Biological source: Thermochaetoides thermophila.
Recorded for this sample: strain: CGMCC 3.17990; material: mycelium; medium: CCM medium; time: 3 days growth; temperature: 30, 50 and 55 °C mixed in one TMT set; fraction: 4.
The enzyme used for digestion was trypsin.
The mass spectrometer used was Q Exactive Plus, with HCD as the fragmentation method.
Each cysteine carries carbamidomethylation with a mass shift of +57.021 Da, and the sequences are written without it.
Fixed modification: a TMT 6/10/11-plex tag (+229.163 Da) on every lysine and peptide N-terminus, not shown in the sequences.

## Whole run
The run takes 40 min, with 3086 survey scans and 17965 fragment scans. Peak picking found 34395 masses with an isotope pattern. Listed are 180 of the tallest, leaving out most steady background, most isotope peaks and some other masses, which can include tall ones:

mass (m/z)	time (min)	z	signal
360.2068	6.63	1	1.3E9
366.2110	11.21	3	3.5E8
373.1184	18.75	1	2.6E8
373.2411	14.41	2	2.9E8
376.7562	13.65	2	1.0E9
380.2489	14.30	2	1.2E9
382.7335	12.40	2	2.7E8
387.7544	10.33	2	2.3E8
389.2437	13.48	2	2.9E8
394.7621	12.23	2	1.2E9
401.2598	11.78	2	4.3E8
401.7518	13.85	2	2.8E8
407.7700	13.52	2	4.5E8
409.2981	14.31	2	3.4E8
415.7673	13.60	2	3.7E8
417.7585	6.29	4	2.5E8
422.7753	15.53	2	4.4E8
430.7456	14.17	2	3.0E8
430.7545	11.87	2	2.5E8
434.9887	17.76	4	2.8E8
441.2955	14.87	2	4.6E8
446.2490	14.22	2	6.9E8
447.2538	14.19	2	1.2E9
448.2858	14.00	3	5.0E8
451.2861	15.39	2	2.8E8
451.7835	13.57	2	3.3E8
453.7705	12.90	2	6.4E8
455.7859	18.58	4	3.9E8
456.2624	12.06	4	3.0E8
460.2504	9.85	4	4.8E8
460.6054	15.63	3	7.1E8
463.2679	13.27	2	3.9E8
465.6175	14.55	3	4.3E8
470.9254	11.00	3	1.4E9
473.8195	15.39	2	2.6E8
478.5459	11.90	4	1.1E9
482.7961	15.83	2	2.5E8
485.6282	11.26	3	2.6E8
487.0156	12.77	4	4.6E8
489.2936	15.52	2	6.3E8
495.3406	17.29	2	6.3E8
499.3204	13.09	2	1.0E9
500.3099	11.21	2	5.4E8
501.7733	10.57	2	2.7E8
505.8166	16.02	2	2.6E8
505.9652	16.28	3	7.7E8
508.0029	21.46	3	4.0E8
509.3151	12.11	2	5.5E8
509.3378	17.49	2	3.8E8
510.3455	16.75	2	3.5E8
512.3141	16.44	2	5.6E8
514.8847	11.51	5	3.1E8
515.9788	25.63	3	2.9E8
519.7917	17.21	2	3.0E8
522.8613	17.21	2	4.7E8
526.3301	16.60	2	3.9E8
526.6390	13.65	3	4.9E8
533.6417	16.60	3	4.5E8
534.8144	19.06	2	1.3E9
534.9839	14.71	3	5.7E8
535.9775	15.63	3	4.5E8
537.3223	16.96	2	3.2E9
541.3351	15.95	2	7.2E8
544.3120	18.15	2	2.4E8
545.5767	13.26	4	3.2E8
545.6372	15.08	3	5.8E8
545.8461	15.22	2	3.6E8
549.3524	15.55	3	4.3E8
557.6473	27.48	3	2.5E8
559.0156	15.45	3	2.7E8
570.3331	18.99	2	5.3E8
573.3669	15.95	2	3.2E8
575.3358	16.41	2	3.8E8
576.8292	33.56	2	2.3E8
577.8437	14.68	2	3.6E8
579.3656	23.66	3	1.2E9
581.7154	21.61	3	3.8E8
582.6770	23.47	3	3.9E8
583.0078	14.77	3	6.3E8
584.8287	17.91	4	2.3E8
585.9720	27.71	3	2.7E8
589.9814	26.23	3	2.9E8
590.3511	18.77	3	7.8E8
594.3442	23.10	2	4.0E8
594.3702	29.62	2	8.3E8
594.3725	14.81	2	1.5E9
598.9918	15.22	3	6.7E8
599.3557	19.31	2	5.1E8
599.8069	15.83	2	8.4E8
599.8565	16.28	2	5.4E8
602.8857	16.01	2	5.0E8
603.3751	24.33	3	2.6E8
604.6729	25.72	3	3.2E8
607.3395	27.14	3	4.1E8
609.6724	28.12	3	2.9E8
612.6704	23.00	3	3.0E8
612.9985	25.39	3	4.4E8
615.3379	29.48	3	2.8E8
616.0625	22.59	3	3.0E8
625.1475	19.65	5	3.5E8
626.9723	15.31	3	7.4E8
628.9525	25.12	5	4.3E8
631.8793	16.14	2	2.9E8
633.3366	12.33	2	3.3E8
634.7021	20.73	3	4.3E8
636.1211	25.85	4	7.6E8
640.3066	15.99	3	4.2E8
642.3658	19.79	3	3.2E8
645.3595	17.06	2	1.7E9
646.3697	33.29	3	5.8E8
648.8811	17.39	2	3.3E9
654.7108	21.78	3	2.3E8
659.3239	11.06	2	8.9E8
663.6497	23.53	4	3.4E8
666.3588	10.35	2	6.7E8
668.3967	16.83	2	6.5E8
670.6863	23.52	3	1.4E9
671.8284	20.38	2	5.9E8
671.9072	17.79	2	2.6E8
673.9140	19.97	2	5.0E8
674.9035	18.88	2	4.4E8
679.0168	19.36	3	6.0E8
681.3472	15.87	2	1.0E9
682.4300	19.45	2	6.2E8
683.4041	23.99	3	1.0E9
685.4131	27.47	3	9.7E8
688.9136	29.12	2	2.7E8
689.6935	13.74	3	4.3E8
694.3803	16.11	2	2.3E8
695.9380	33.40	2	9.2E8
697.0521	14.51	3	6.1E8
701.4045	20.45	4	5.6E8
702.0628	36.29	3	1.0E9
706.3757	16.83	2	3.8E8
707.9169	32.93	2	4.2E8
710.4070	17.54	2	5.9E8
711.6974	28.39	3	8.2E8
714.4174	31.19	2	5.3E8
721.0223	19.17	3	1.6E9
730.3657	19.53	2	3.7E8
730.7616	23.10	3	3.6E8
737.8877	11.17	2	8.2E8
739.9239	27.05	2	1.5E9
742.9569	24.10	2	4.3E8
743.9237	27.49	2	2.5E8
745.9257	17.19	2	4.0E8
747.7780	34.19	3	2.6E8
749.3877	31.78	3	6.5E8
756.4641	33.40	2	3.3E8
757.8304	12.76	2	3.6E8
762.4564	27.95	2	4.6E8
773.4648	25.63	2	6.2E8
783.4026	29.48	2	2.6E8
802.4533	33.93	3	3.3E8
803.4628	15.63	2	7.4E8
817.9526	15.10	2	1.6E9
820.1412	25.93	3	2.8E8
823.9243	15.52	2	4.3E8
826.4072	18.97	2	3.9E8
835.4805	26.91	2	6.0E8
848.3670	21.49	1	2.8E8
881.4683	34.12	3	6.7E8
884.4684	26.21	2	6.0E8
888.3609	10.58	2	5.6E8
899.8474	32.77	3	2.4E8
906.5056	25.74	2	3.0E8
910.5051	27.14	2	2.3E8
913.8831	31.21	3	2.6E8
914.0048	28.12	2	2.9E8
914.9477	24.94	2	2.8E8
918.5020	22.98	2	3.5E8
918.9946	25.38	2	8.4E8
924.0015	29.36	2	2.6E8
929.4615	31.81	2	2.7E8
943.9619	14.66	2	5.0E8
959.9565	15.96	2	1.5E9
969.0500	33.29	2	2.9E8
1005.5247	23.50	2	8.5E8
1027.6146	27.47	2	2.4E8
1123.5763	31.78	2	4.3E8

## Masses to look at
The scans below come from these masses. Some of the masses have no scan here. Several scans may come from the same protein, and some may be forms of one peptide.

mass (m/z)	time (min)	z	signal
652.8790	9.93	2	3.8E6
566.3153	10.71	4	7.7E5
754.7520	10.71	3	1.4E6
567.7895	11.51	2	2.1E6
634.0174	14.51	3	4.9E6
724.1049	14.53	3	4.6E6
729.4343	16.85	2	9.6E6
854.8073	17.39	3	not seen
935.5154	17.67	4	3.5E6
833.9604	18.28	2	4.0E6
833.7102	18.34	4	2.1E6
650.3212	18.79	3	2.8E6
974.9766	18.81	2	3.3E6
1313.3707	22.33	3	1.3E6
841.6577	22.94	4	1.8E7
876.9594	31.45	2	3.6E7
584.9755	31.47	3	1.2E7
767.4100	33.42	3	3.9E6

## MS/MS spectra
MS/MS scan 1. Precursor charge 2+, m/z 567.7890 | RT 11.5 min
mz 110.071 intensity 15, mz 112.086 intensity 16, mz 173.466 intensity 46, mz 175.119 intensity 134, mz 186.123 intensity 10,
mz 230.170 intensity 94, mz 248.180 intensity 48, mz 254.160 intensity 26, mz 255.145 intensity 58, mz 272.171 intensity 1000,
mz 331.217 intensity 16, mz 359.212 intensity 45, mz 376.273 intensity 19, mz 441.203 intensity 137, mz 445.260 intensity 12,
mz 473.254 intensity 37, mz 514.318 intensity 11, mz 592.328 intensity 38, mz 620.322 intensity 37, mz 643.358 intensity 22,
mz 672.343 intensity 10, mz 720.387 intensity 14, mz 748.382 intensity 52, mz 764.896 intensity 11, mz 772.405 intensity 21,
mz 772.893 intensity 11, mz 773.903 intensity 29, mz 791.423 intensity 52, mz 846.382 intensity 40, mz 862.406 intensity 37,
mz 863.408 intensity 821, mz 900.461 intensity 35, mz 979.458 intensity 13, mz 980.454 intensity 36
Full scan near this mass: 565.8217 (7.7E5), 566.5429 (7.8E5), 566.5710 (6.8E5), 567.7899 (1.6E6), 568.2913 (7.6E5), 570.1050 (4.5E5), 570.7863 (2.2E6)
Fragment annotation:
y1 +R: 175.119
y2 +P: 272.171
b1 +E: 359.212
b2 +N: 473.254
b3 +F: 620.322
b4 +Q: 748.382
b5 +D: 863.408
y2-18: 254.160
y2-17: 255.145
b5-17: 846.382
a1: 331.217
a2: 445.260
a3: 592.328
a4: 720.387
immonium R-17: 112.086
tag ion: 230.170
Top hit: ENFQDPR
P(correct): 85%
Protein: Isoamyl alcohol oxidase-like protein (CTHT_0064240, G0SEM1, Chaetomium thermophilum)

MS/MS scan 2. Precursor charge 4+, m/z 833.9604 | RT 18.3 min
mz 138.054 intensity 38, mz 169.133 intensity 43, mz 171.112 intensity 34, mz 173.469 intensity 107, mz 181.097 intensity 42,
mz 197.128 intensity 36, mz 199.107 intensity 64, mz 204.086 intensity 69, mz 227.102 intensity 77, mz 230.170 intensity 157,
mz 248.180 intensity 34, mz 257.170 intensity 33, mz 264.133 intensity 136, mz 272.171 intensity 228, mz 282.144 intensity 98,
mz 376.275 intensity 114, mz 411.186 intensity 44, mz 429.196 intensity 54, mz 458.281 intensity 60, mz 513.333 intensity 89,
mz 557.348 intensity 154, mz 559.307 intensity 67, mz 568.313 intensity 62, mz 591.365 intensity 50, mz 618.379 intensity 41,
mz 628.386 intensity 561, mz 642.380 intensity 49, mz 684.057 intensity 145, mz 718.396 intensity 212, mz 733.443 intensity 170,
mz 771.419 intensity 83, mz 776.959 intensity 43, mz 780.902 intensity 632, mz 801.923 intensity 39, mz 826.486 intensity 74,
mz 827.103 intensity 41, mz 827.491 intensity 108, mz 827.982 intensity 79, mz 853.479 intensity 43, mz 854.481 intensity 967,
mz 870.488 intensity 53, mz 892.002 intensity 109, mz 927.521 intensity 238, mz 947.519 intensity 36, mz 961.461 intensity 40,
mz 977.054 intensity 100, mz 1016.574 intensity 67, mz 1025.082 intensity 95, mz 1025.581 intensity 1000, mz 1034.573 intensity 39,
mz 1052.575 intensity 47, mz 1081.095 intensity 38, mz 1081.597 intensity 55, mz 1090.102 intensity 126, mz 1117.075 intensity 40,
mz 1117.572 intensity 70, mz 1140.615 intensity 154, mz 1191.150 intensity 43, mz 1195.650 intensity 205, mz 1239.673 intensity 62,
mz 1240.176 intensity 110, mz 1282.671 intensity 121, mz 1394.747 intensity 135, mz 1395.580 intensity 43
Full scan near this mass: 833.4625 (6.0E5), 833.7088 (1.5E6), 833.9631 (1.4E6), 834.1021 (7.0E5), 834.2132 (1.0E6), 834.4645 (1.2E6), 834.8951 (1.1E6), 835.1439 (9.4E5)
Fragment annotation:
y1 +K: 376.275
y2 +H: 513.333
y2(2+): 257.170
y3 +E: 642.380
y4 +E: 771.419
y5 +V: 870.488
y8 +PEV: 1195.650
y9(2+) +K: 776.959
y11(2+) +ET: 892.002
y12(2+) +A: 927.521
y13(2+) +V: 977.054
y14(2+) +P: 1025.581
y14(3+): 684.057
y15(2+) +E: 1090.102
y16(2+) +T: 1140.615
y17(2+) +T: 1191.150
y18(2+) +P: 1239.673
b2 +VE: 458.281
b3 +V: 557.348
b4 +A: 628.386
b6 +PE: 854.481
b8 +PT: 1052.575
b10 +TE: 1282.671
y14-18(2+): 1016.574
y15-18(2+): 1081.095
y15-17(2+): 1081.597
b8-18: 1034.573
a6: 826.486
internal-PV-28: 169.133
internal-VA: 171.112
internal-PT-18: 181.097
internal-PV: 197.128
internal-PT: 199.107
internal-PE: 227.102
internal-EPTT: 429.196
tag ion: 230.170
a6 13C: 827.491
y18(2+) 13C: 1240.176
Top hit: VEVAPEPTTEPVAETKPEVVEEHK selected as M+1
P(correct): 99%
Protein: Uncharacterized protein (CTHT_0052820, G0SDS5, Chaetomium thermophilum)

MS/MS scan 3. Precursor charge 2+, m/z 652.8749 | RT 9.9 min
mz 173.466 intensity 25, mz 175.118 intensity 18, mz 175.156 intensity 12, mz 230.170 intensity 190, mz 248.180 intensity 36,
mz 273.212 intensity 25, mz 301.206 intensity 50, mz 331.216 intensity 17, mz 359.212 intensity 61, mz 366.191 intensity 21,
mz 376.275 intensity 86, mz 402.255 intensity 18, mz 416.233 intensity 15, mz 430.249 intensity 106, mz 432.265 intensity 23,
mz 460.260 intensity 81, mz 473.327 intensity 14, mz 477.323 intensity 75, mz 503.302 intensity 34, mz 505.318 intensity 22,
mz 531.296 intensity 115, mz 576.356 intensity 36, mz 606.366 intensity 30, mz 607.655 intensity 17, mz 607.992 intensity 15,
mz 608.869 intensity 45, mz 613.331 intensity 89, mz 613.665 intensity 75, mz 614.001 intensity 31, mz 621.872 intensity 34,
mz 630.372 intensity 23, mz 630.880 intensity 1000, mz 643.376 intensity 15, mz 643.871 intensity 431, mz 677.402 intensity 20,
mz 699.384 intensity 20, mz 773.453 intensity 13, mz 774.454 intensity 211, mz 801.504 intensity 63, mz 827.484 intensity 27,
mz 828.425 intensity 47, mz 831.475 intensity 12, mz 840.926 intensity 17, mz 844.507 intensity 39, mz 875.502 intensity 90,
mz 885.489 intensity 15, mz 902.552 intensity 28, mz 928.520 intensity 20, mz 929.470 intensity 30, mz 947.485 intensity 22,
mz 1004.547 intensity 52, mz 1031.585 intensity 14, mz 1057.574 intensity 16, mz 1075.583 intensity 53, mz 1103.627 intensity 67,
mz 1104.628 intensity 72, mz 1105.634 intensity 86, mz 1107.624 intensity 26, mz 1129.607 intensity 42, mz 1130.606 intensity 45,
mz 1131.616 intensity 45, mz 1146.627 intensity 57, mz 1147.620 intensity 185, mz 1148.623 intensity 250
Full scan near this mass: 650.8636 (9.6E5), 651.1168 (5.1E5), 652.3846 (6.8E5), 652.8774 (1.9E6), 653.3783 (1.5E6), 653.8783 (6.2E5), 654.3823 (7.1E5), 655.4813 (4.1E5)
Fragment annotation:
y1 +K: 376.275
y2 +T: 477.323
y3 +E: 606.366
y4 +A: 677.402
y5 +P: 774.454
y6 +T: 875.502
y7 +E: 1004.547
b1 +A: 301.206
b2 +E: 430.249
b3 +T: 531.296
b5 +PA: 699.384
b6 +E: 828.425
b7 +T: 929.470
a1: 273.212
a2: 402.255
a3: 503.302
precursor-18(2+): 643.871
tag ion: 230.170
Top hit: AETPAETK
P(correct): 99%
Protein: Uncharacterized protein (CTHT_0052820, G0SDS5, Chaetomium thermophilum)

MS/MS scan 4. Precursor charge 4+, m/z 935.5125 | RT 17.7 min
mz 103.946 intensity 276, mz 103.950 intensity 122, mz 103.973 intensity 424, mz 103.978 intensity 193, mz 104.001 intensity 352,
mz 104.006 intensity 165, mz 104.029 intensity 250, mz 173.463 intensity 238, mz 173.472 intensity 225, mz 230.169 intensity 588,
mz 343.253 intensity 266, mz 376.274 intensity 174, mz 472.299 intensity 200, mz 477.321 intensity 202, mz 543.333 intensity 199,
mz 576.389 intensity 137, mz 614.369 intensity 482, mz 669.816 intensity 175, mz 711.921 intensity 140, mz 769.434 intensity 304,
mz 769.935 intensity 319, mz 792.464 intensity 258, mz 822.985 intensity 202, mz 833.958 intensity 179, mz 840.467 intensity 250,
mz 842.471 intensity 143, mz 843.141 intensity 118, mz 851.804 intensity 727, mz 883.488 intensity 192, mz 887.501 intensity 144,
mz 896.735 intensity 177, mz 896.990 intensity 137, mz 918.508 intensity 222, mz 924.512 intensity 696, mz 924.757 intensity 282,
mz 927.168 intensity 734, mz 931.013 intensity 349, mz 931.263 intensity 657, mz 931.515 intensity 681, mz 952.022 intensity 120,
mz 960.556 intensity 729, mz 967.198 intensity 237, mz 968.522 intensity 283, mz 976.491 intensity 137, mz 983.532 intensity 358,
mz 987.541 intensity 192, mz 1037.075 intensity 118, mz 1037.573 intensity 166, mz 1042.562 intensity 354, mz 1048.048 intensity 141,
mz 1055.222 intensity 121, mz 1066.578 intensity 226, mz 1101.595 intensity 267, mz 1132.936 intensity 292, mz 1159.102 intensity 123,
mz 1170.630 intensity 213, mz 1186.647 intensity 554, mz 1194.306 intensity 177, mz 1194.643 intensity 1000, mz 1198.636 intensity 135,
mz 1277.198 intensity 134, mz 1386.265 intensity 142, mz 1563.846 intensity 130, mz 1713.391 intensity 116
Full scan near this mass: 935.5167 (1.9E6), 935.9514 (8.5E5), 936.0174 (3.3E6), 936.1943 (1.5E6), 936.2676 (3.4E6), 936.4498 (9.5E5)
Fragment annotation:
y1 +K: 376.274
y2 +T: 477.321
y3 +V: 576.389
y5 +SE: 792.464
y7 +PA: 960.556
y9 +PE: 1186.647
y11(2+) +TK: 822.985
y12(2+) +E: 887.501
y13(2+) +E: 952.022
y14(2+) +A: 987.541
y15(2+) +V: 1037.075
y16(2+) +E: 1101.595
y17(2+) +D: 1159.102
y19(2+) +PK: 1386.265
y19(3+): 924.512
y20(3+) +Q: 967.198
y22(3+) +PE: 1042.562
y25(3+) +EAA: 1132.936
b1 +I: 343.253
b2 +E: 472.299
b3 +A: 543.333
b4 +A: 614.369
b6 +PE: 840.467
b7 +Q: 968.522
b9(2+) +PK: 711.921
b10(2+) +D: 769.434
b11(2+) +E: 833.958
b12(2+) +V: 883.488
b14(2+) +AE: 983.532
b15(2+) +E: 1048.048
b17(2+) +TK: 1277.198
b17(3+): 851.804
b19(3+) +PE: 927.168
b23(3+): 1055.222
precursor-18(4+): 931.013
precursor-17(4+): 931.263
tag ion: 230.169
b10(2+) 13C: 769.935
precursor-17(4+) 13C: 931.515
y15(2+) 13C: 1037.573
Top hit: IEAAPEQPKDEVAEETKPEPASEVTK
P(correct): 99%
Protein: Uncharacterized protein (CTHT_0052820, G0SDS5, Chaetomium thermophilum)

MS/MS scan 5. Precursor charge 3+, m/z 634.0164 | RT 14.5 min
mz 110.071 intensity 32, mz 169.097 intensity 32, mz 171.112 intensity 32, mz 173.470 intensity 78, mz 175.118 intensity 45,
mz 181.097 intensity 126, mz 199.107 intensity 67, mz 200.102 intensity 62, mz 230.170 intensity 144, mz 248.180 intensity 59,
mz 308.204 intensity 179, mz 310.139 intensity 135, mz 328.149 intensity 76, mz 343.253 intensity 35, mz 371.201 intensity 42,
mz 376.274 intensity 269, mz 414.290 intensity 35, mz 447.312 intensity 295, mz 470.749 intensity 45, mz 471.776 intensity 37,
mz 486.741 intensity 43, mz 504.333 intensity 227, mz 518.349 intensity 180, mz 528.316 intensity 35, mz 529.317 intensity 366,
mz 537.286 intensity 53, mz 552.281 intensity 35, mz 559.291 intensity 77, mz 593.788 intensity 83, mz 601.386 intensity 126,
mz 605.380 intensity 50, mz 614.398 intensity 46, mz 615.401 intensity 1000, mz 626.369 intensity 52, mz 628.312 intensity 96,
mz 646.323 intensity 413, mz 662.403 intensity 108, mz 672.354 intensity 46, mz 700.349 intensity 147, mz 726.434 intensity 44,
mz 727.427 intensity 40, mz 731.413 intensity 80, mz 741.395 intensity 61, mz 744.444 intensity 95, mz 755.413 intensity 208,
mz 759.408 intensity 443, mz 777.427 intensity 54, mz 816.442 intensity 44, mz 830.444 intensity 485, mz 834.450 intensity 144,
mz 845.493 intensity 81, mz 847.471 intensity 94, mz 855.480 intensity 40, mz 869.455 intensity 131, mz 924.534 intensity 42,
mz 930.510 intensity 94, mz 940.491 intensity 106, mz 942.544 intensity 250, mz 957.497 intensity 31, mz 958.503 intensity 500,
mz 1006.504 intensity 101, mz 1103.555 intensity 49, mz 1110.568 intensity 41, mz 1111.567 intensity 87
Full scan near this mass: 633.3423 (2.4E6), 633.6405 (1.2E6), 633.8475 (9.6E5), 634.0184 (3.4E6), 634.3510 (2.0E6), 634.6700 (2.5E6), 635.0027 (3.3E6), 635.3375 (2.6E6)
Fragment annotation:
y1 +K: 376.274
y2 +A: 447.312
y3 +A: 518.349
y4 +P: 615.401
y4(2+): 308.204
y5 +E: 744.444
y6 +T: 845.493
y7 +P: 942.544
y7(2+): 471.776
b3 +AEE: 559.291
b4 +S: 646.323
b5 +I: 759.408
b6 +A: 830.444
b7 +Q: 958.503
y5-18: 726.434
y7-18: 924.534
b4-18: 628.312
b5-18: 741.395
b7-18: 940.491
a5: 731.413
a7: 930.510
internal-PA: 169.097
internal-PT-28: 171.112
internal-PT-18: 181.097
internal-PT: 199.107
internal-AQ: 200.102
internal-PTE-18: 310.139
internal-PTE: 328.149
tag ion: 230.170
Top hit: AEESIAQPTEPAAK
P(correct): 99%
Protein: Uncharacterized protein (CTHT_0052820, G0SDS5, Chaetomium thermophilum)
Apparently also in the isolation window: LADPENAQGDGTGAK (3+), giving b2 414.290, y3 504.333, b3 529.317, y4 605.380, b4 626.369, y5 662.403, b5 755.413, y6 777.427, y7 834.450, b6 869.455

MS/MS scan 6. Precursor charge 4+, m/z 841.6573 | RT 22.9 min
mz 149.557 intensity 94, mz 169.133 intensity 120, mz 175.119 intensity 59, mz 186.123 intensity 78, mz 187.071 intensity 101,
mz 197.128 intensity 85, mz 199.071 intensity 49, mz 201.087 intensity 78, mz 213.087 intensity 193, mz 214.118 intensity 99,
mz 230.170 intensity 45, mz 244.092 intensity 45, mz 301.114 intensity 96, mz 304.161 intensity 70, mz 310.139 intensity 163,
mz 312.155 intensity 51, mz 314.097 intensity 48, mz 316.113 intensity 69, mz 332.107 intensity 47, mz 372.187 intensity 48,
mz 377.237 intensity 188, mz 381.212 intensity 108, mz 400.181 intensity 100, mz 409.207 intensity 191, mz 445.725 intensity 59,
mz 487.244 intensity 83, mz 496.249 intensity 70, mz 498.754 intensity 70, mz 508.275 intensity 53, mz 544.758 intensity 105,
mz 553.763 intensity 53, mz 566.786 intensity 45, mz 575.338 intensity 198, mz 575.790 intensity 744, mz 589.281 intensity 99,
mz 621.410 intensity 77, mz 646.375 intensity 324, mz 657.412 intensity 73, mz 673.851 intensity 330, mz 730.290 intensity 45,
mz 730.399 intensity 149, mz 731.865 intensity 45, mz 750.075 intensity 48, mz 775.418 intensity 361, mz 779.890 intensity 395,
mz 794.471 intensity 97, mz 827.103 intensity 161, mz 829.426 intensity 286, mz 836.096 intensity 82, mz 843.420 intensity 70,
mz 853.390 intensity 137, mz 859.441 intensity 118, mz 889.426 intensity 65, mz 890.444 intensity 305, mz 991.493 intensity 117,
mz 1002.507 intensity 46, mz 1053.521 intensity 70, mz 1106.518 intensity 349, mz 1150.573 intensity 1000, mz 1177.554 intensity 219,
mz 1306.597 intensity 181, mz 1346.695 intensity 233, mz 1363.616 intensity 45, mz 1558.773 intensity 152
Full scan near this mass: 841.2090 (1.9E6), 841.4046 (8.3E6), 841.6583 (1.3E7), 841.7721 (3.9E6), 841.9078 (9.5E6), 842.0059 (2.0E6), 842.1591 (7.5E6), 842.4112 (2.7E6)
Fragment annotation:
y1 +R: 175.119
y6: 730.399
y7 +E: 859.441
y8(2+) +H: 498.754
y9 +G: 1053.521
y10 +P: 1150.573
y10(2+): 575.790
y12 +PV: 1346.695
y12(2+): 673.851
y14 +PD: 1558.773
y14(2+): 779.890
y15(2+) +V: 829.426
b1 +F: 377.237
b3 +PT: 575.338
b4 +A: 646.375
b5 +E: 775.418
b6 +D: 890.444
b7 +T: 991.493
b8 +D: 1106.518
b9 +A: 1177.554
b10 +E: 1306.597
b11 +G: 1363.616
y10-18(2+): 566.786
internal-VP-28: 169.133
internal-NV-28: 186.123
internal-DA: 187.071
internal-VP: 197.128
internal-AE: 201.087
internal-PD: 213.087
internal-NV: 214.118
internal-EN: 244.092
internal-GEN: 301.114
internal-PDP: 310.139
internal-VPD: 312.155
internal-DTD-18: 314.097
internal-AED: 316.113
internal-DTD: 332.107
internal-GENV: 400.181
internal-VPDP: 409.207
tag ion: 230.170
Top hit: FPTAEDTDAEGENVVPDPVPGHEGFTHLR selected as M+1
P(correct): 99%
Protein: GST C-terminal domain-containing protein (CTHT_0030670, G0S446, Chaetomium thermophilum)

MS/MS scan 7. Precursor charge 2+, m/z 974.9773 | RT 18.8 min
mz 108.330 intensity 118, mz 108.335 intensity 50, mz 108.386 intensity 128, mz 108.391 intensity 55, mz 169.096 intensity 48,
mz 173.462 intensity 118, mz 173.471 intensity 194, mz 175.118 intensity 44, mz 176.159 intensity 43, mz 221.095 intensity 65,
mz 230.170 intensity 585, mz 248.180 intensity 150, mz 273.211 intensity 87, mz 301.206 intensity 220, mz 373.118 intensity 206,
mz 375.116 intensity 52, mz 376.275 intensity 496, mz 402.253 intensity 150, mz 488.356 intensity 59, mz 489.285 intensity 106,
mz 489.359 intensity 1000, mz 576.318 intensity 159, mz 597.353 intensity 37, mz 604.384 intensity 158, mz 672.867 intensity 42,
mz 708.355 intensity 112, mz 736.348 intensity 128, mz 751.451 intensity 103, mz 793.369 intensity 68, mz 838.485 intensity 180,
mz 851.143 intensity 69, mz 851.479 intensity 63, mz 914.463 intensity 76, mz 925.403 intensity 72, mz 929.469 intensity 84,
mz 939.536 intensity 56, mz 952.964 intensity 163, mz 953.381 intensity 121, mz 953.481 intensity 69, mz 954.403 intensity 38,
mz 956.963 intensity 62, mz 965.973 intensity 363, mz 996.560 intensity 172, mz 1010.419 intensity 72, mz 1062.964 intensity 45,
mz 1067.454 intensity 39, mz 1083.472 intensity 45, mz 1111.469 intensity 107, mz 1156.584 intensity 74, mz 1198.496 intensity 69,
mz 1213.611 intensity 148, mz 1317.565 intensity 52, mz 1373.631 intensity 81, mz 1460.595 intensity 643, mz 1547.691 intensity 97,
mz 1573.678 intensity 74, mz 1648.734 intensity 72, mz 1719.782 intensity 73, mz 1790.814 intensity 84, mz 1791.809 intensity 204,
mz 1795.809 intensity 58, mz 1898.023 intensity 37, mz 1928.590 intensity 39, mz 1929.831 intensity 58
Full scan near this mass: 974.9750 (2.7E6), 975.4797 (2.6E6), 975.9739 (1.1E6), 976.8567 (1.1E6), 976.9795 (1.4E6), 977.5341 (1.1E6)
Fragment annotation:
y1 +K: 376.275
y2 +I: 489.359
y3 +D: 604.384
y4 +F: 751.451
y5 +S: 838.485
y6 +T: 939.536
y7 +G: 996.560
y8 +C: 1156.584
y9 +G: 1213.611
y10 +C: 1373.631
y12 +SS: 1547.691
y13 +T: 1648.734
b1 +A: 301.206
b2 +T: 402.253
b3 +S: 489.285
b4 +S: 576.318
b5 +C: 736.348
b6 +G: 793.369
b8 +CG: 1010.419
b9 +T: 1111.469
b10 +S: 1198.496
b12 +FD: 1460.595
b13 +I: 1573.678
a1: 273.211
a5: 708.355
a9: 1083.472
precursor-18(2+): 965.973
tag ion: 230.170
Top hit: ATSSCGCGTSFDIK
P(correct): 99%
Protein: Putative iron-sulfur protein (CTHT_0071210, G0SFK9, Chaetomium thermophilum)

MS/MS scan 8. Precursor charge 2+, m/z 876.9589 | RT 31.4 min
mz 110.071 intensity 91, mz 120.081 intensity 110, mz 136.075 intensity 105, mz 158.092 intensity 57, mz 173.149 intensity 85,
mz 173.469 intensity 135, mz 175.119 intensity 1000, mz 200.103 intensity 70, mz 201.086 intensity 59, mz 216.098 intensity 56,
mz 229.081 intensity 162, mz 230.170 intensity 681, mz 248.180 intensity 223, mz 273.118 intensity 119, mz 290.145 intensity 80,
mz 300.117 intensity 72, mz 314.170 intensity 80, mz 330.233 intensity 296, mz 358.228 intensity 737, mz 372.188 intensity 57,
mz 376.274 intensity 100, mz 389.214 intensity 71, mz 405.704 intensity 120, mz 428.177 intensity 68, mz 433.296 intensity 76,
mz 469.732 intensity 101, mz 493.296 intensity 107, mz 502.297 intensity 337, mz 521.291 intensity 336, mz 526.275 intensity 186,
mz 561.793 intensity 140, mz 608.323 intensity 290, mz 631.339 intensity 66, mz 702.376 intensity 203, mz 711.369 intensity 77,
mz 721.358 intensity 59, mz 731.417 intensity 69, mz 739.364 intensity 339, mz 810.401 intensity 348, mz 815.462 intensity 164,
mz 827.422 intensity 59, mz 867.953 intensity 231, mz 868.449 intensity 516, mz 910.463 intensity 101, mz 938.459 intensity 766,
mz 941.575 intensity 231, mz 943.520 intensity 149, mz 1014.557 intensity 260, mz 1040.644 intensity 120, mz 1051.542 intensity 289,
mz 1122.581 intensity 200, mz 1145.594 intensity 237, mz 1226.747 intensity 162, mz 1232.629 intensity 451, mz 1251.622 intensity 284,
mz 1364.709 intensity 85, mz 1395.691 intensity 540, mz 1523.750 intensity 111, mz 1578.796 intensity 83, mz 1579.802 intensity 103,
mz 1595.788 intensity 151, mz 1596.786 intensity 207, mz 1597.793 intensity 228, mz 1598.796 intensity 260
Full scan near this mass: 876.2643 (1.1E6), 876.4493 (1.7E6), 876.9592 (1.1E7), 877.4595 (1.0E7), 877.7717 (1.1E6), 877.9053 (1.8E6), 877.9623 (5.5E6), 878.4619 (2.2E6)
Fragment annotation:
y1 +R: 175.119
y2 +D: 290.145
y3 +V: 389.214
y4 +L: 502.297
y5 +E: 631.339
y6 +A: 702.376
y7 +I: 815.462
y8 +Q: 943.520
y9 +A: 1014.557
y10 +M: 1145.594
y11 +S: 1232.629
y12 +Y: 1395.691
b1 +Q: 358.228
b2 +Y: 521.291
b3 +S: 608.323
b4 +M: 739.364
b5 +A: 810.401
b6 +Q: 938.459
b7 +I: 1051.542
b8 +A: 1122.581
b9 +E: 1251.622
b10 +L: 1364.709
b12 +VD: 1578.796
y1-17: 158.092
y2-17: 273.118
y3-17: 372.188
b4-18: 721.358
a1: 330.233
a2: 493.296
a4: 711.369
a6: 910.463
precursor-18(2+): 867.953
precursor-17(2+): 868.449
internal-AQ: 200.103
internal-AE: 201.086
internal-IAE: 314.170
immonium Y: 136.075
tag ion: 230.170
b12 13C: 1579.802
Top hit: QYSMAQIAELVDR
P(correct): 99%
Protein: NADH dehydrogenase (Ubiquinone)-like protein (CTHT_0048740, G0SB35, Chaetomium thermophilum)

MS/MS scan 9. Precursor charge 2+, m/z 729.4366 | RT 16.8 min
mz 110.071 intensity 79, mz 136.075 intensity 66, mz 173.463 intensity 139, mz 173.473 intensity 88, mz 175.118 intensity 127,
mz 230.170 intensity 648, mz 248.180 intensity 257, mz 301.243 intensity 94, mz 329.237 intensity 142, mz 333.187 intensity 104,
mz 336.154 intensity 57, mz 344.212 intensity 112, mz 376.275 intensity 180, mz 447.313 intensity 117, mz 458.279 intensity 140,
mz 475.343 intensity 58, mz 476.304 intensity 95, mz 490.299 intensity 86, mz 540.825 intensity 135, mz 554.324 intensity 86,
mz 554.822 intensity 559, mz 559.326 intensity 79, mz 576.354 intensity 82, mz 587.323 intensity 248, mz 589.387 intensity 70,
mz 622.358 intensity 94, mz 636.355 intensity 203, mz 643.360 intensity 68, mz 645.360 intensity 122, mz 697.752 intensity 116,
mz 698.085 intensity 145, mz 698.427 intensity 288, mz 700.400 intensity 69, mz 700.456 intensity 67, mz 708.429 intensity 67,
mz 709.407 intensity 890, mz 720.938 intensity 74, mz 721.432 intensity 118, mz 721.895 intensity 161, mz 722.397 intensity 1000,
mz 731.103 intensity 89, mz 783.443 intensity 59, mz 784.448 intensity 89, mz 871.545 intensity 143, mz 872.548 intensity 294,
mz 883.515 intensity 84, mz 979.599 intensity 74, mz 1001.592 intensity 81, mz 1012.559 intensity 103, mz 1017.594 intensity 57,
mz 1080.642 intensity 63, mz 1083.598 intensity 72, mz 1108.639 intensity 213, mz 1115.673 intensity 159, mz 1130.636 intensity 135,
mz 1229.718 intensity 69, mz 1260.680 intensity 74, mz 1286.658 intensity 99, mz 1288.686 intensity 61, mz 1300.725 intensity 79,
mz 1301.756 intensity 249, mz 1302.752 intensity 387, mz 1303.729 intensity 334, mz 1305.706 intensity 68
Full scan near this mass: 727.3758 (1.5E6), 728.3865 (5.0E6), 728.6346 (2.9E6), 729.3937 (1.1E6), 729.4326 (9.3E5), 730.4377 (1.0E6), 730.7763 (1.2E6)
Fragment annotation:
y1 +K: 376.275
y2 +A: 447.313
y3 +E: 576.354
y6 +PVV: 871.545
b1 +V: 329.237
b2 +E: 458.279
b3 +E: 587.323
b5 +PV: 783.443
a1: 301.243
a3: 559.326
tag ion: 230.170
Top hit: VEEPVVEAK
P(correct): 90%
Protein: Uncharacterized protein (CTHT_0052820, G0SDS5, Chaetomium thermophilum)

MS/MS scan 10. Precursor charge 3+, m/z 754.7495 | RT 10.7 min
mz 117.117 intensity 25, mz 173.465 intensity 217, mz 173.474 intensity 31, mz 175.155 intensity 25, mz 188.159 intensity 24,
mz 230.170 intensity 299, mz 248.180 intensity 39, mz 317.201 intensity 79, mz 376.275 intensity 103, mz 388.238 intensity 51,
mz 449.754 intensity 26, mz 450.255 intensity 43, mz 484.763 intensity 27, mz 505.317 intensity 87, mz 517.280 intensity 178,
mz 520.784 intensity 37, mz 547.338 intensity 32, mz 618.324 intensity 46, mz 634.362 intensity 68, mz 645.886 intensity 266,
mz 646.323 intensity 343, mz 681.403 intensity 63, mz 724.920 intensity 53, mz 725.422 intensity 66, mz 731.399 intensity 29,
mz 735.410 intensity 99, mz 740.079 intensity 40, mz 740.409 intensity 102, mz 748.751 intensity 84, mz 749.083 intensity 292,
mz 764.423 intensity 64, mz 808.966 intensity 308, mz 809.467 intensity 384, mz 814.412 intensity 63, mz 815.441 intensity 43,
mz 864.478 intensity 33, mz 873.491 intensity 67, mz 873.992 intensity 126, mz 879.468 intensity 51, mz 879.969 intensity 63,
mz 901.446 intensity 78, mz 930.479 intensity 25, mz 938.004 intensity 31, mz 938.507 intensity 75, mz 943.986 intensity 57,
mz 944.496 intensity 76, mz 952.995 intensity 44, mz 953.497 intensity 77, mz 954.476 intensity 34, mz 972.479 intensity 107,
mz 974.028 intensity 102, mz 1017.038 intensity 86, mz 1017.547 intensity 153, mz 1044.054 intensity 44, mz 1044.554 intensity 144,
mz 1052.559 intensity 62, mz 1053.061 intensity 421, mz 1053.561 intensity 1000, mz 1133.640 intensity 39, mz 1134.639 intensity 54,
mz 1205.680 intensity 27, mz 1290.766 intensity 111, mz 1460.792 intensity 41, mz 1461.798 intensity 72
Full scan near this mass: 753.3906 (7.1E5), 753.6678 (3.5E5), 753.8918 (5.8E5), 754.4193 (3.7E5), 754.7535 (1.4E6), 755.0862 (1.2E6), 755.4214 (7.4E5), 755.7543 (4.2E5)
Fragment annotation:
y1 +K: 376.275
y2 +E: 505.317
y3 +E: 634.362
y4 +T: 735.410
y7 +PTK: 1290.766
y7(2+): 645.886
y8(2+) +A: 681.403
y9(2+) +S: 724.920
y11(2+) +PA: 808.966
y12(2+) +E: 873.491
y13(2+) +E: 938.004
b1 +S: 317.201
b2 +A: 388.238
b3 +E: 517.280
b4 +E: 646.323
b6 +PA: 814.412
b7 +S: 901.446
b8 +A: 972.479
b11(2+) +PTK: 764.423
b13(2+) +TE: 879.468
b14(2+) +E: 943.986
y12-18(2+): 864.478
b8-18: 954.476
a4: 618.324
precursor-18(3+): 748.751
precursor-17(3+): 749.083
tag ion: 230.170
y9(2+) 13C: 725.422
y11(2+) 13C: 809.467
y12(2+) 13C: 873.992
b13(2+) 13C: 879.969
Top hit: SAEEPASAPTKTEEK
P(correct): 99%
Protein: Uncharacterized protein (CTHT_0052820, G0SDS5, Chaetomium thermophilum)

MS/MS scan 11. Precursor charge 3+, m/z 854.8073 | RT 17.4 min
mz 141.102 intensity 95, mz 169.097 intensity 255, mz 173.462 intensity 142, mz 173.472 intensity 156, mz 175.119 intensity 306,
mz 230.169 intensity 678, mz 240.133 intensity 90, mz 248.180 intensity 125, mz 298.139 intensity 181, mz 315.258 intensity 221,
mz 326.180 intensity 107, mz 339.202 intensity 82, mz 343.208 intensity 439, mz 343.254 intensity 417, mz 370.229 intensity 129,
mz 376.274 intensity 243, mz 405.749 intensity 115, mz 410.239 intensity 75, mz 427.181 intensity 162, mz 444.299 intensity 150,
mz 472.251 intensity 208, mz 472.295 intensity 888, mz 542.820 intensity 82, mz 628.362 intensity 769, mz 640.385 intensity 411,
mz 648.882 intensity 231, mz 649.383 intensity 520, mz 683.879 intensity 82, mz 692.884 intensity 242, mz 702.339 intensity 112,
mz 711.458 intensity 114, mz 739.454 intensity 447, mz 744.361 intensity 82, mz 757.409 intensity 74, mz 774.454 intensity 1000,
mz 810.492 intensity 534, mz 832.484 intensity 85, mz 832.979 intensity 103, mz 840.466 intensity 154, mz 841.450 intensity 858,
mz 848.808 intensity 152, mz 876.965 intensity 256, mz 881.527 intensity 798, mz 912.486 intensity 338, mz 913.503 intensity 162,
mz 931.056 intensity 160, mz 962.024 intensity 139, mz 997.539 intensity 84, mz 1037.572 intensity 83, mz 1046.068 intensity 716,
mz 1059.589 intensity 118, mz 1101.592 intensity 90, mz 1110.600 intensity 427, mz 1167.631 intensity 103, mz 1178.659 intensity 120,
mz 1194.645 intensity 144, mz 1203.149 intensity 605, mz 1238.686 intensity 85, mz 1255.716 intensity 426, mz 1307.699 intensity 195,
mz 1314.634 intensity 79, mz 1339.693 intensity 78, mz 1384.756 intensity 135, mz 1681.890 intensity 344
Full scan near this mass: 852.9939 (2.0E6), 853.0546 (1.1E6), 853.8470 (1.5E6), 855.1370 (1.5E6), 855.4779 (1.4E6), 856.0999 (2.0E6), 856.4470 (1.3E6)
Fragment annotation:
y1 +R: 175.119
y3 +PA: 343.208
y4 +E: 472.251
y6 +TE: 702.339
y7 +K: 1059.589
y9 +PV: 1255.716
y9(2+): 628.362
y10 +E: 1384.756
y10(2+): 692.884
y11(2+) +E: 757.409
y13 +PA: 1681.890
y13(2+): 841.450
y14(2+) +A: 876.965
y15(2+) +A: 912.486
y16(2+) +V: 962.024
y17(2+) +A: 997.539
y18(2+) +P: 1046.068
b1 +I: 343.254
b2 +E: 472.295
b4 +PA: 640.385
b5 +V: 739.454
b6 +A: 810.492
b7 +A: 881.527
b10 +PAE: 1178.659
b11 +E: 1307.699
b17(2+): 1110.600
b19(2+) +PA: 1194.645
y3-17: 326.180
y9-17: 1238.686
y10-18(2+): 683.879
b16-17(2+): 1037.572
a1: 315.258
a2: 444.299
a5: 711.458
precursor-18(3+): 848.808
internal-PA-28: 141.102
internal-PA: 169.097
internal-AAP: 240.133
internal-EPA: 298.139
internal-PAVA: 339.202
internal-PAVAA: 410.239
internal-PAEE: 427.181
tag ion: 230.169
Top hit: IEPAVAAPAEEPVKTEEPAR
P(correct): 99%
Protein: Uncharacterized protein (CTHT_0052820, G0SDS5, Chaetomium thermophilum)

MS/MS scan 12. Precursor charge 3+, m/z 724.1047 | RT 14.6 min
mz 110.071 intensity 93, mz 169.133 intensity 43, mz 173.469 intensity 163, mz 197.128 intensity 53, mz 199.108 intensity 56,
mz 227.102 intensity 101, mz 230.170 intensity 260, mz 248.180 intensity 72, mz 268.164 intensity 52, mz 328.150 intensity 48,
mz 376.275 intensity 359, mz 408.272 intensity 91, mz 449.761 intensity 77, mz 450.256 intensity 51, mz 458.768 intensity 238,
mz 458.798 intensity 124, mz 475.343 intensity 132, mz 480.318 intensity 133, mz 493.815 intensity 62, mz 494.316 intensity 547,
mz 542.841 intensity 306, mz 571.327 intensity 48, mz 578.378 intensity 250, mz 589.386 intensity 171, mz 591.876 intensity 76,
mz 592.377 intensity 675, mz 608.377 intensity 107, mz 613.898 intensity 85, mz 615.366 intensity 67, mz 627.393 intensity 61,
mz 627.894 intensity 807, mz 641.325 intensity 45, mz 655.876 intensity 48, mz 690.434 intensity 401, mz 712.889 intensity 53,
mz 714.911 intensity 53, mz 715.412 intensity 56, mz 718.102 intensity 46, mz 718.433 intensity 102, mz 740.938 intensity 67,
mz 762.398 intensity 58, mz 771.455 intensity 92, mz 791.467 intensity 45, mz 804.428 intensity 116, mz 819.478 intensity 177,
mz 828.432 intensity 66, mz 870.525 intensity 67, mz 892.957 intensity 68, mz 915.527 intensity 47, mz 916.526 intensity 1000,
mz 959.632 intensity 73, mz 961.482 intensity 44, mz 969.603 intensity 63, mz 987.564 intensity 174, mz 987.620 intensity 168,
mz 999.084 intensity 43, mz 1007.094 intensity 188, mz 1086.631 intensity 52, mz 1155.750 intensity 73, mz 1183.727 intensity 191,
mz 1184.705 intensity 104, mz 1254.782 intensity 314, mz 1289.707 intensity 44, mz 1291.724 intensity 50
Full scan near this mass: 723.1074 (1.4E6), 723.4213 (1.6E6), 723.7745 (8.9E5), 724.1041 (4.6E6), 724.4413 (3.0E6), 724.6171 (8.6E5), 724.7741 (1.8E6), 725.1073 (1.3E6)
Fragment annotation:
y1 +K: 376.275
y2 +V: 475.343
y3 +N: 589.386
y4 +T: 690.434
y5 +E: 819.478
y6 +P: 916.526
y6(2+): 458.768
y7 +A: 987.564
y8 +V: 1086.631
b3(2+) +VKE: 408.272
b4(2+) +T: 458.798
b5 +A: 987.620
b5(2+): 494.316
b6(2+) +P: 542.841
b7(2+) +V: 592.377
b8 +A: 1254.782
b8(2+): 627.894
b10(2+) +PE: 740.938
b11(2+) +T: 791.467
y6-18(2+): 449.761
y6-17(2+): 450.256
b5-18: 969.603
a5: 959.632
precursor-18(3+): 718.102
precursor-17(3+): 718.433
internal-PV-28: 169.133
internal-PV: 197.128
internal-PE-28: 199.108
internal-PE: 227.102
internal-APV: 268.164
internal-PET: 328.150
tag ion: 230.170
Top hit: VKETAPVAPETNVK
P(correct): 99%
Protein: Uncharacterized protein (CTHT_0052820, G0SDS5, Chaetomium thermophilum)

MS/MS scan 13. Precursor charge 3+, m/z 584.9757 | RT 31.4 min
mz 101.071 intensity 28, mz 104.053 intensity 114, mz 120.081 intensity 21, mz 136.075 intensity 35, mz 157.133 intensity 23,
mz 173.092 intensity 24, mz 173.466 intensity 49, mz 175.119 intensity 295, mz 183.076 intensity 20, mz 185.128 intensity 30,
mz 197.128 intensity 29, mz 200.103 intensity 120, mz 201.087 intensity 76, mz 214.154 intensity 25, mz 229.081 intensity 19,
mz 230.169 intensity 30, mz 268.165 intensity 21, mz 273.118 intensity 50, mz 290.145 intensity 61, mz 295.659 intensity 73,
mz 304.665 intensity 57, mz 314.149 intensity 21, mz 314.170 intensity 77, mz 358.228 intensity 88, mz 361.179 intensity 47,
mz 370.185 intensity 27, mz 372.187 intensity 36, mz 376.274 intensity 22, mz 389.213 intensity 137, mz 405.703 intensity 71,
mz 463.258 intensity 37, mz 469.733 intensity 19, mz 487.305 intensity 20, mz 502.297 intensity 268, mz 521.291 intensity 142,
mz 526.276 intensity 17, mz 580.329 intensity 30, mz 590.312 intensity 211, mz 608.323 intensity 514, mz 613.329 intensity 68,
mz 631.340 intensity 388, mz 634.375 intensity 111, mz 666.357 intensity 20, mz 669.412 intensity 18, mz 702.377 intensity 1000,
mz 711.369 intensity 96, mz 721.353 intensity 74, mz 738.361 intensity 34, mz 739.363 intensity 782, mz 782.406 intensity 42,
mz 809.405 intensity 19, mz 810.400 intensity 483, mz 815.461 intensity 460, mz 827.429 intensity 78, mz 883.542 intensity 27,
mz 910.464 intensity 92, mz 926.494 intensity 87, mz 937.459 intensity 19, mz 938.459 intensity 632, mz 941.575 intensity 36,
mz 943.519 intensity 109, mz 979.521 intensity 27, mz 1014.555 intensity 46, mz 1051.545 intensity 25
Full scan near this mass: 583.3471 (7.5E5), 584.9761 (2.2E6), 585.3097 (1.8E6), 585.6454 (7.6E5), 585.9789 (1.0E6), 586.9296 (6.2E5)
The same neutral mass as scan 8, in a different charge state and at about the same time. Recurring here: scan 8's y2, y3, y4, y5, y6, y7, y8 and y9.
Fragment annotation:
y1 +R: 175.119
y2 +D: 290.145
y3 +V: 389.213
y4 +L: 502.297
y5 +E: 631.340
y6 +A: 702.377
y7 +I: 815.461
y8 +Q: 943.519
y9 +A: 1014.555
b1 +Q: 358.228
b2 +Y: 521.291
b3 +S: 608.323
b4 +M: 739.363
b5 +A: 810.400
b6 +Q: 938.459
b7 +I: 1051.545
y2-17: 273.118
y3-17: 372.187
y5-18: 613.329
y8-17: 926.494
y8-18(2+): 463.258
b3-18: 590.312
b4-18: 721.353
a3: 580.329
a4: 711.369
a5: 782.406
a6: 910.464
internal-IA-28: 157.133
internal-AE-28: 173.092
internal-AE-18: 183.076
internal-IA: 185.128
internal-AQ: 200.103
internal-AE: 201.087
internal-IAE: 314.170
immonium Q: 101.071
immonium M: 104.053
immonium Y: 136.075
tag ion: 230.169
Top hit: QYSMAQIAELVDR
P(correct): 99%
Protein: NADH dehydrogenase (Ubiquinone)-like protein (CTHT_0048740, G0SB35, Chaetomium thermophilum)

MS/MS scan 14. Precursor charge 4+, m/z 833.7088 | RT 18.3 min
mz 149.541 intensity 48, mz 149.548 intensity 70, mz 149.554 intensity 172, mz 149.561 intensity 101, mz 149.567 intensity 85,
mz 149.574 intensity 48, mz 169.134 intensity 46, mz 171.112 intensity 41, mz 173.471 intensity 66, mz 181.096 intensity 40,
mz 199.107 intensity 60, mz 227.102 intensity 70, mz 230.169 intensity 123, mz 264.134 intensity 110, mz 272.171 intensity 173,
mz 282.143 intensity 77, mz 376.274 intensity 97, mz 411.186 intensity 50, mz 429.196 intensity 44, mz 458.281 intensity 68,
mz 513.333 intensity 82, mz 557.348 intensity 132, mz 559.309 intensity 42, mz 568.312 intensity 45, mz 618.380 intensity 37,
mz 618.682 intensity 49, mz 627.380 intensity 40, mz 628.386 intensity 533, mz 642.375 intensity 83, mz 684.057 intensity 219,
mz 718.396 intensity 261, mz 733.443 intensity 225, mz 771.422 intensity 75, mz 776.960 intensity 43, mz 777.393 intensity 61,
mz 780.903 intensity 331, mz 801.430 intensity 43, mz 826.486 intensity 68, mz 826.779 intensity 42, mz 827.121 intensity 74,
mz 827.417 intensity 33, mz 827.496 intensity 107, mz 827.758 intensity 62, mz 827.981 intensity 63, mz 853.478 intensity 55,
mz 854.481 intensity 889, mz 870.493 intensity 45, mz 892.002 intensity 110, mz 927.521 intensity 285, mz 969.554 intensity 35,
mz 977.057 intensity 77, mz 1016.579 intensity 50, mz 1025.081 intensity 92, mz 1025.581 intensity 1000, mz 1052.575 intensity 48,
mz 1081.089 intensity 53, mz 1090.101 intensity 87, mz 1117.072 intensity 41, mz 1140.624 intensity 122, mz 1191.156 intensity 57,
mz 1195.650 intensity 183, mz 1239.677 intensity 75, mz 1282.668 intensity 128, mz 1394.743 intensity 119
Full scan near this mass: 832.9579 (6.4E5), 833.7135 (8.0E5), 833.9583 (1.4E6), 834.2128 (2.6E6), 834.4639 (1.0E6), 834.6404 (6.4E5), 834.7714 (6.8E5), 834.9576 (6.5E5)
Fragment annotation:
y1 +K: 376.274
y2 +H: 513.333
y3 +E: 642.375
y4 +E: 771.422
y5 +V: 870.493
y6 +V: 969.554
y8 +PE: 1195.650
y9(2+) +K: 776.960
y11(2+) +ET: 892.002
y12(2+) +A: 927.521
y12(3+): 618.682
y13(2+) +V: 977.057
y14(2+) +P: 1025.581
y14(3+): 684.057
y15(2+) +E: 1090.101
y16(2+) +T: 1140.624
y17(2+) +T: 1191.156
y18(2+) +P: 1239.677
y18(3+): 826.779
b2 +VE: 458.281
b3 +V: 557.348
b4 +A: 628.386
b6 +PE: 854.481
b8 +PT: 1052.575
b10 +TE: 1282.668
y14-18(2+): 1016.579
y15-18(2+): 1081.089
a6: 826.486
internal-VA: 171.112
internal-PT-18: 181.096
internal-PT: 199.107
internal-PE: 227.102
internal-EPTT: 429.196
tag ion: 230.169
Top hit: VEVAPEPTTEPVAETKPEVVEEHK
P(correct): 99%
Protein: Uncharacterized protein (CTHT_0052820, G0SDS5, Chaetomium thermophilum)

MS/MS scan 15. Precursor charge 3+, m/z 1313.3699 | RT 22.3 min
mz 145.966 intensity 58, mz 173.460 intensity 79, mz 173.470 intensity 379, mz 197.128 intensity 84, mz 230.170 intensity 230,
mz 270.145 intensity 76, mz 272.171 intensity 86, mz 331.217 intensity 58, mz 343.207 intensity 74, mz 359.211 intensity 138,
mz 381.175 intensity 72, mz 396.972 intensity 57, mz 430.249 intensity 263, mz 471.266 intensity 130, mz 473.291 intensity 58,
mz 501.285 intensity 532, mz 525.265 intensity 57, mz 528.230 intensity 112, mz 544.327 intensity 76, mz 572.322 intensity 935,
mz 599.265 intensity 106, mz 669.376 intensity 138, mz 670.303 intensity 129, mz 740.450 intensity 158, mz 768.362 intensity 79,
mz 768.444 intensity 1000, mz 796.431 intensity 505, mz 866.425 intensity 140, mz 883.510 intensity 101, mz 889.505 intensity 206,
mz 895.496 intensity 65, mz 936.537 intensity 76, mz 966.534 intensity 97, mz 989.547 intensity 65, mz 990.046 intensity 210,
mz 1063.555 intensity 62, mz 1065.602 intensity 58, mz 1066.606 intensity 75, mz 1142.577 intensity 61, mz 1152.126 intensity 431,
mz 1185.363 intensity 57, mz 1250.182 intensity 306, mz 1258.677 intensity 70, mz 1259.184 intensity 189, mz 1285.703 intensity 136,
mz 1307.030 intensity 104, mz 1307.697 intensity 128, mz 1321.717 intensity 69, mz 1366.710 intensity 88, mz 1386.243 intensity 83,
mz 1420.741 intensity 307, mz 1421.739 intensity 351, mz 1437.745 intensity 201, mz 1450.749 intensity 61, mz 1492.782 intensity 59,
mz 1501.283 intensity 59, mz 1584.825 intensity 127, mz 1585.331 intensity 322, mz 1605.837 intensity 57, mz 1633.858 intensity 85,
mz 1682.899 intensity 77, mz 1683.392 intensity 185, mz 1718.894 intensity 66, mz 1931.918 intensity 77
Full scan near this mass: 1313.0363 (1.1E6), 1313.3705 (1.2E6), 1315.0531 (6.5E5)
Fragment annotation:
y2 +PR: 272.171
y3 +A: 343.207
y4 +Q: 471.266
y7 +PVE: 796.431
y8 +V: 895.496
y9 +A: 966.534
y10 +V: 1065.602
y13 +PEE: 1420.741
y14(2+) +K: 889.505
y16(2+) +AE: 989.547
y19(2+) +PVE: 1152.126
y21(2+) +PV: 1250.182
y22(2+) +A: 1285.703
y28(2+): 1584.825
y30(2+) +PV: 1682.899
b1 +E: 359.211
b2 +A: 430.249
b3 +A: 501.285
b4 +A: 572.322
b5 +P: 669.376
b6 +V: 768.444
b8 +PA: 936.537
b12: 1366.710
b13 +A: 1437.745
b15 +PV: 1633.858
b21(2+): 1258.677
a1: 331.217
a3: 473.291
a4: 544.327
a6: 740.450
precursor-17(3+): 1307.030
internal-PV: 197.128
internal-PAT: 270.145
internal-PVEQA: 525.265
internal-PATEE: 528.230
internal-PATEEA: 599.265
internal-PVEAEK: 883.510
tag ion: 230.170
y16(2+) 13C: 990.046
y10 13C: 1066.606
b21(2+) 13C: 1259.184
y13 13C: 1421.739
y28(2+) 13C: 1585.331
y30(2+) 13C: 1683.392
Top hit: EAAAPVPATEEAAPVPVEAEKPEEVAVPVEQAPR selected as M+2
P(correct): 99%
Protein: Uncharacterized protein (CTHT_0052820, G0SDS5, Chaetomium thermophilum)

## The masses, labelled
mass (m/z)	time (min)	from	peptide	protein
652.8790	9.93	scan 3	AETPAETK	Uncharacterized protein (G0SDS5)
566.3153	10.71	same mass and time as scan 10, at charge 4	SAEEPASAPTKTEEK	Uncharacterized protein (G0SDS5)
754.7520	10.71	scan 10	SAEEPASAPTKTEEK	Uncharacterized protein (G0SDS5)
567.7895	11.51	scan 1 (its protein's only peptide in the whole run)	ENFQDPR	Isoamyl alcohol oxidase-like protein (G0SEM1) (rests on one peptide)
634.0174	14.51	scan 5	AEESIAQPTEPAAK	Uncharacterized protein (G0SDS5)
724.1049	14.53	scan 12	VKETAPVAPETNVK	Uncharacterized protein (G0SDS5)
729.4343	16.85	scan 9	VEEPVVEAK	Uncharacterized protein (G0SDS5)
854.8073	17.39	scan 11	IEPAVAAPAEEPVKTEEPAR	Uncharacterized protein (G0SDS5)
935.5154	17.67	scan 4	IEAAPEQPKDEVAEETKPEPASEVTK	Uncharacterized protein (G0SDS5)
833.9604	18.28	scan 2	VEVAPEPTTEPVAETKPEVVEEHK selected as M+1	Uncharacterized protein (G0SDS5)
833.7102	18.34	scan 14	VEVAPEPTTEPVAETKPEVVEEHK	Uncharacterized protein (G0SDS5)
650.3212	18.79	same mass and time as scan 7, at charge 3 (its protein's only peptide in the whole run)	ATSSCGCGTSFDIK	Putative iron-sulfur protein (G0SFK9) (rests on one peptide)
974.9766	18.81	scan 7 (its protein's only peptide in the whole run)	ATSSCGCGTSFDIK	Putative iron-sulfur protein (G0SFK9) (rests on one peptide)
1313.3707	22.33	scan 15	EAAAPVPATEEAAPVPVEAEKPEEVAVPVEQAPR selected as M+2	Uncharacterized protein (G0SDS5)
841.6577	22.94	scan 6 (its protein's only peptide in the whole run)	FPTAEDTDAEGENVVPDPVPGHEGFTHLR selected as M+1	GST C-terminal domain-containing protein (G0S446) (rests on one peptide)
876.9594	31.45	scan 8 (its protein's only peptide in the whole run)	QYSMAQIAELVDR	NADH dehydrogenase (Ubiquinone)-like protein (G0SB35) (rests on one peptide)
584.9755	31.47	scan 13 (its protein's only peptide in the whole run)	QYSMAQIAELVDR	NADH dehydrogenase (Ubiquinone)-like protein (G0SB35) (rests on one peptide)
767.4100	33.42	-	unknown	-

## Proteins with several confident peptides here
- Scans 2, 3, 4, 5, 9, 10, 11, 12, 14 and 15: 9 peptides of Uncharacterized protein (CTHT_0052820, G0SDS5, Chaetomium thermophilum). These scans cover residues 996-1010, 1389-1422, 1548-1571, 1892-1917, 3361-3368, 4139-4152, 4639-4652, 4757-4765 and 4932-4951 of its 6883 residues.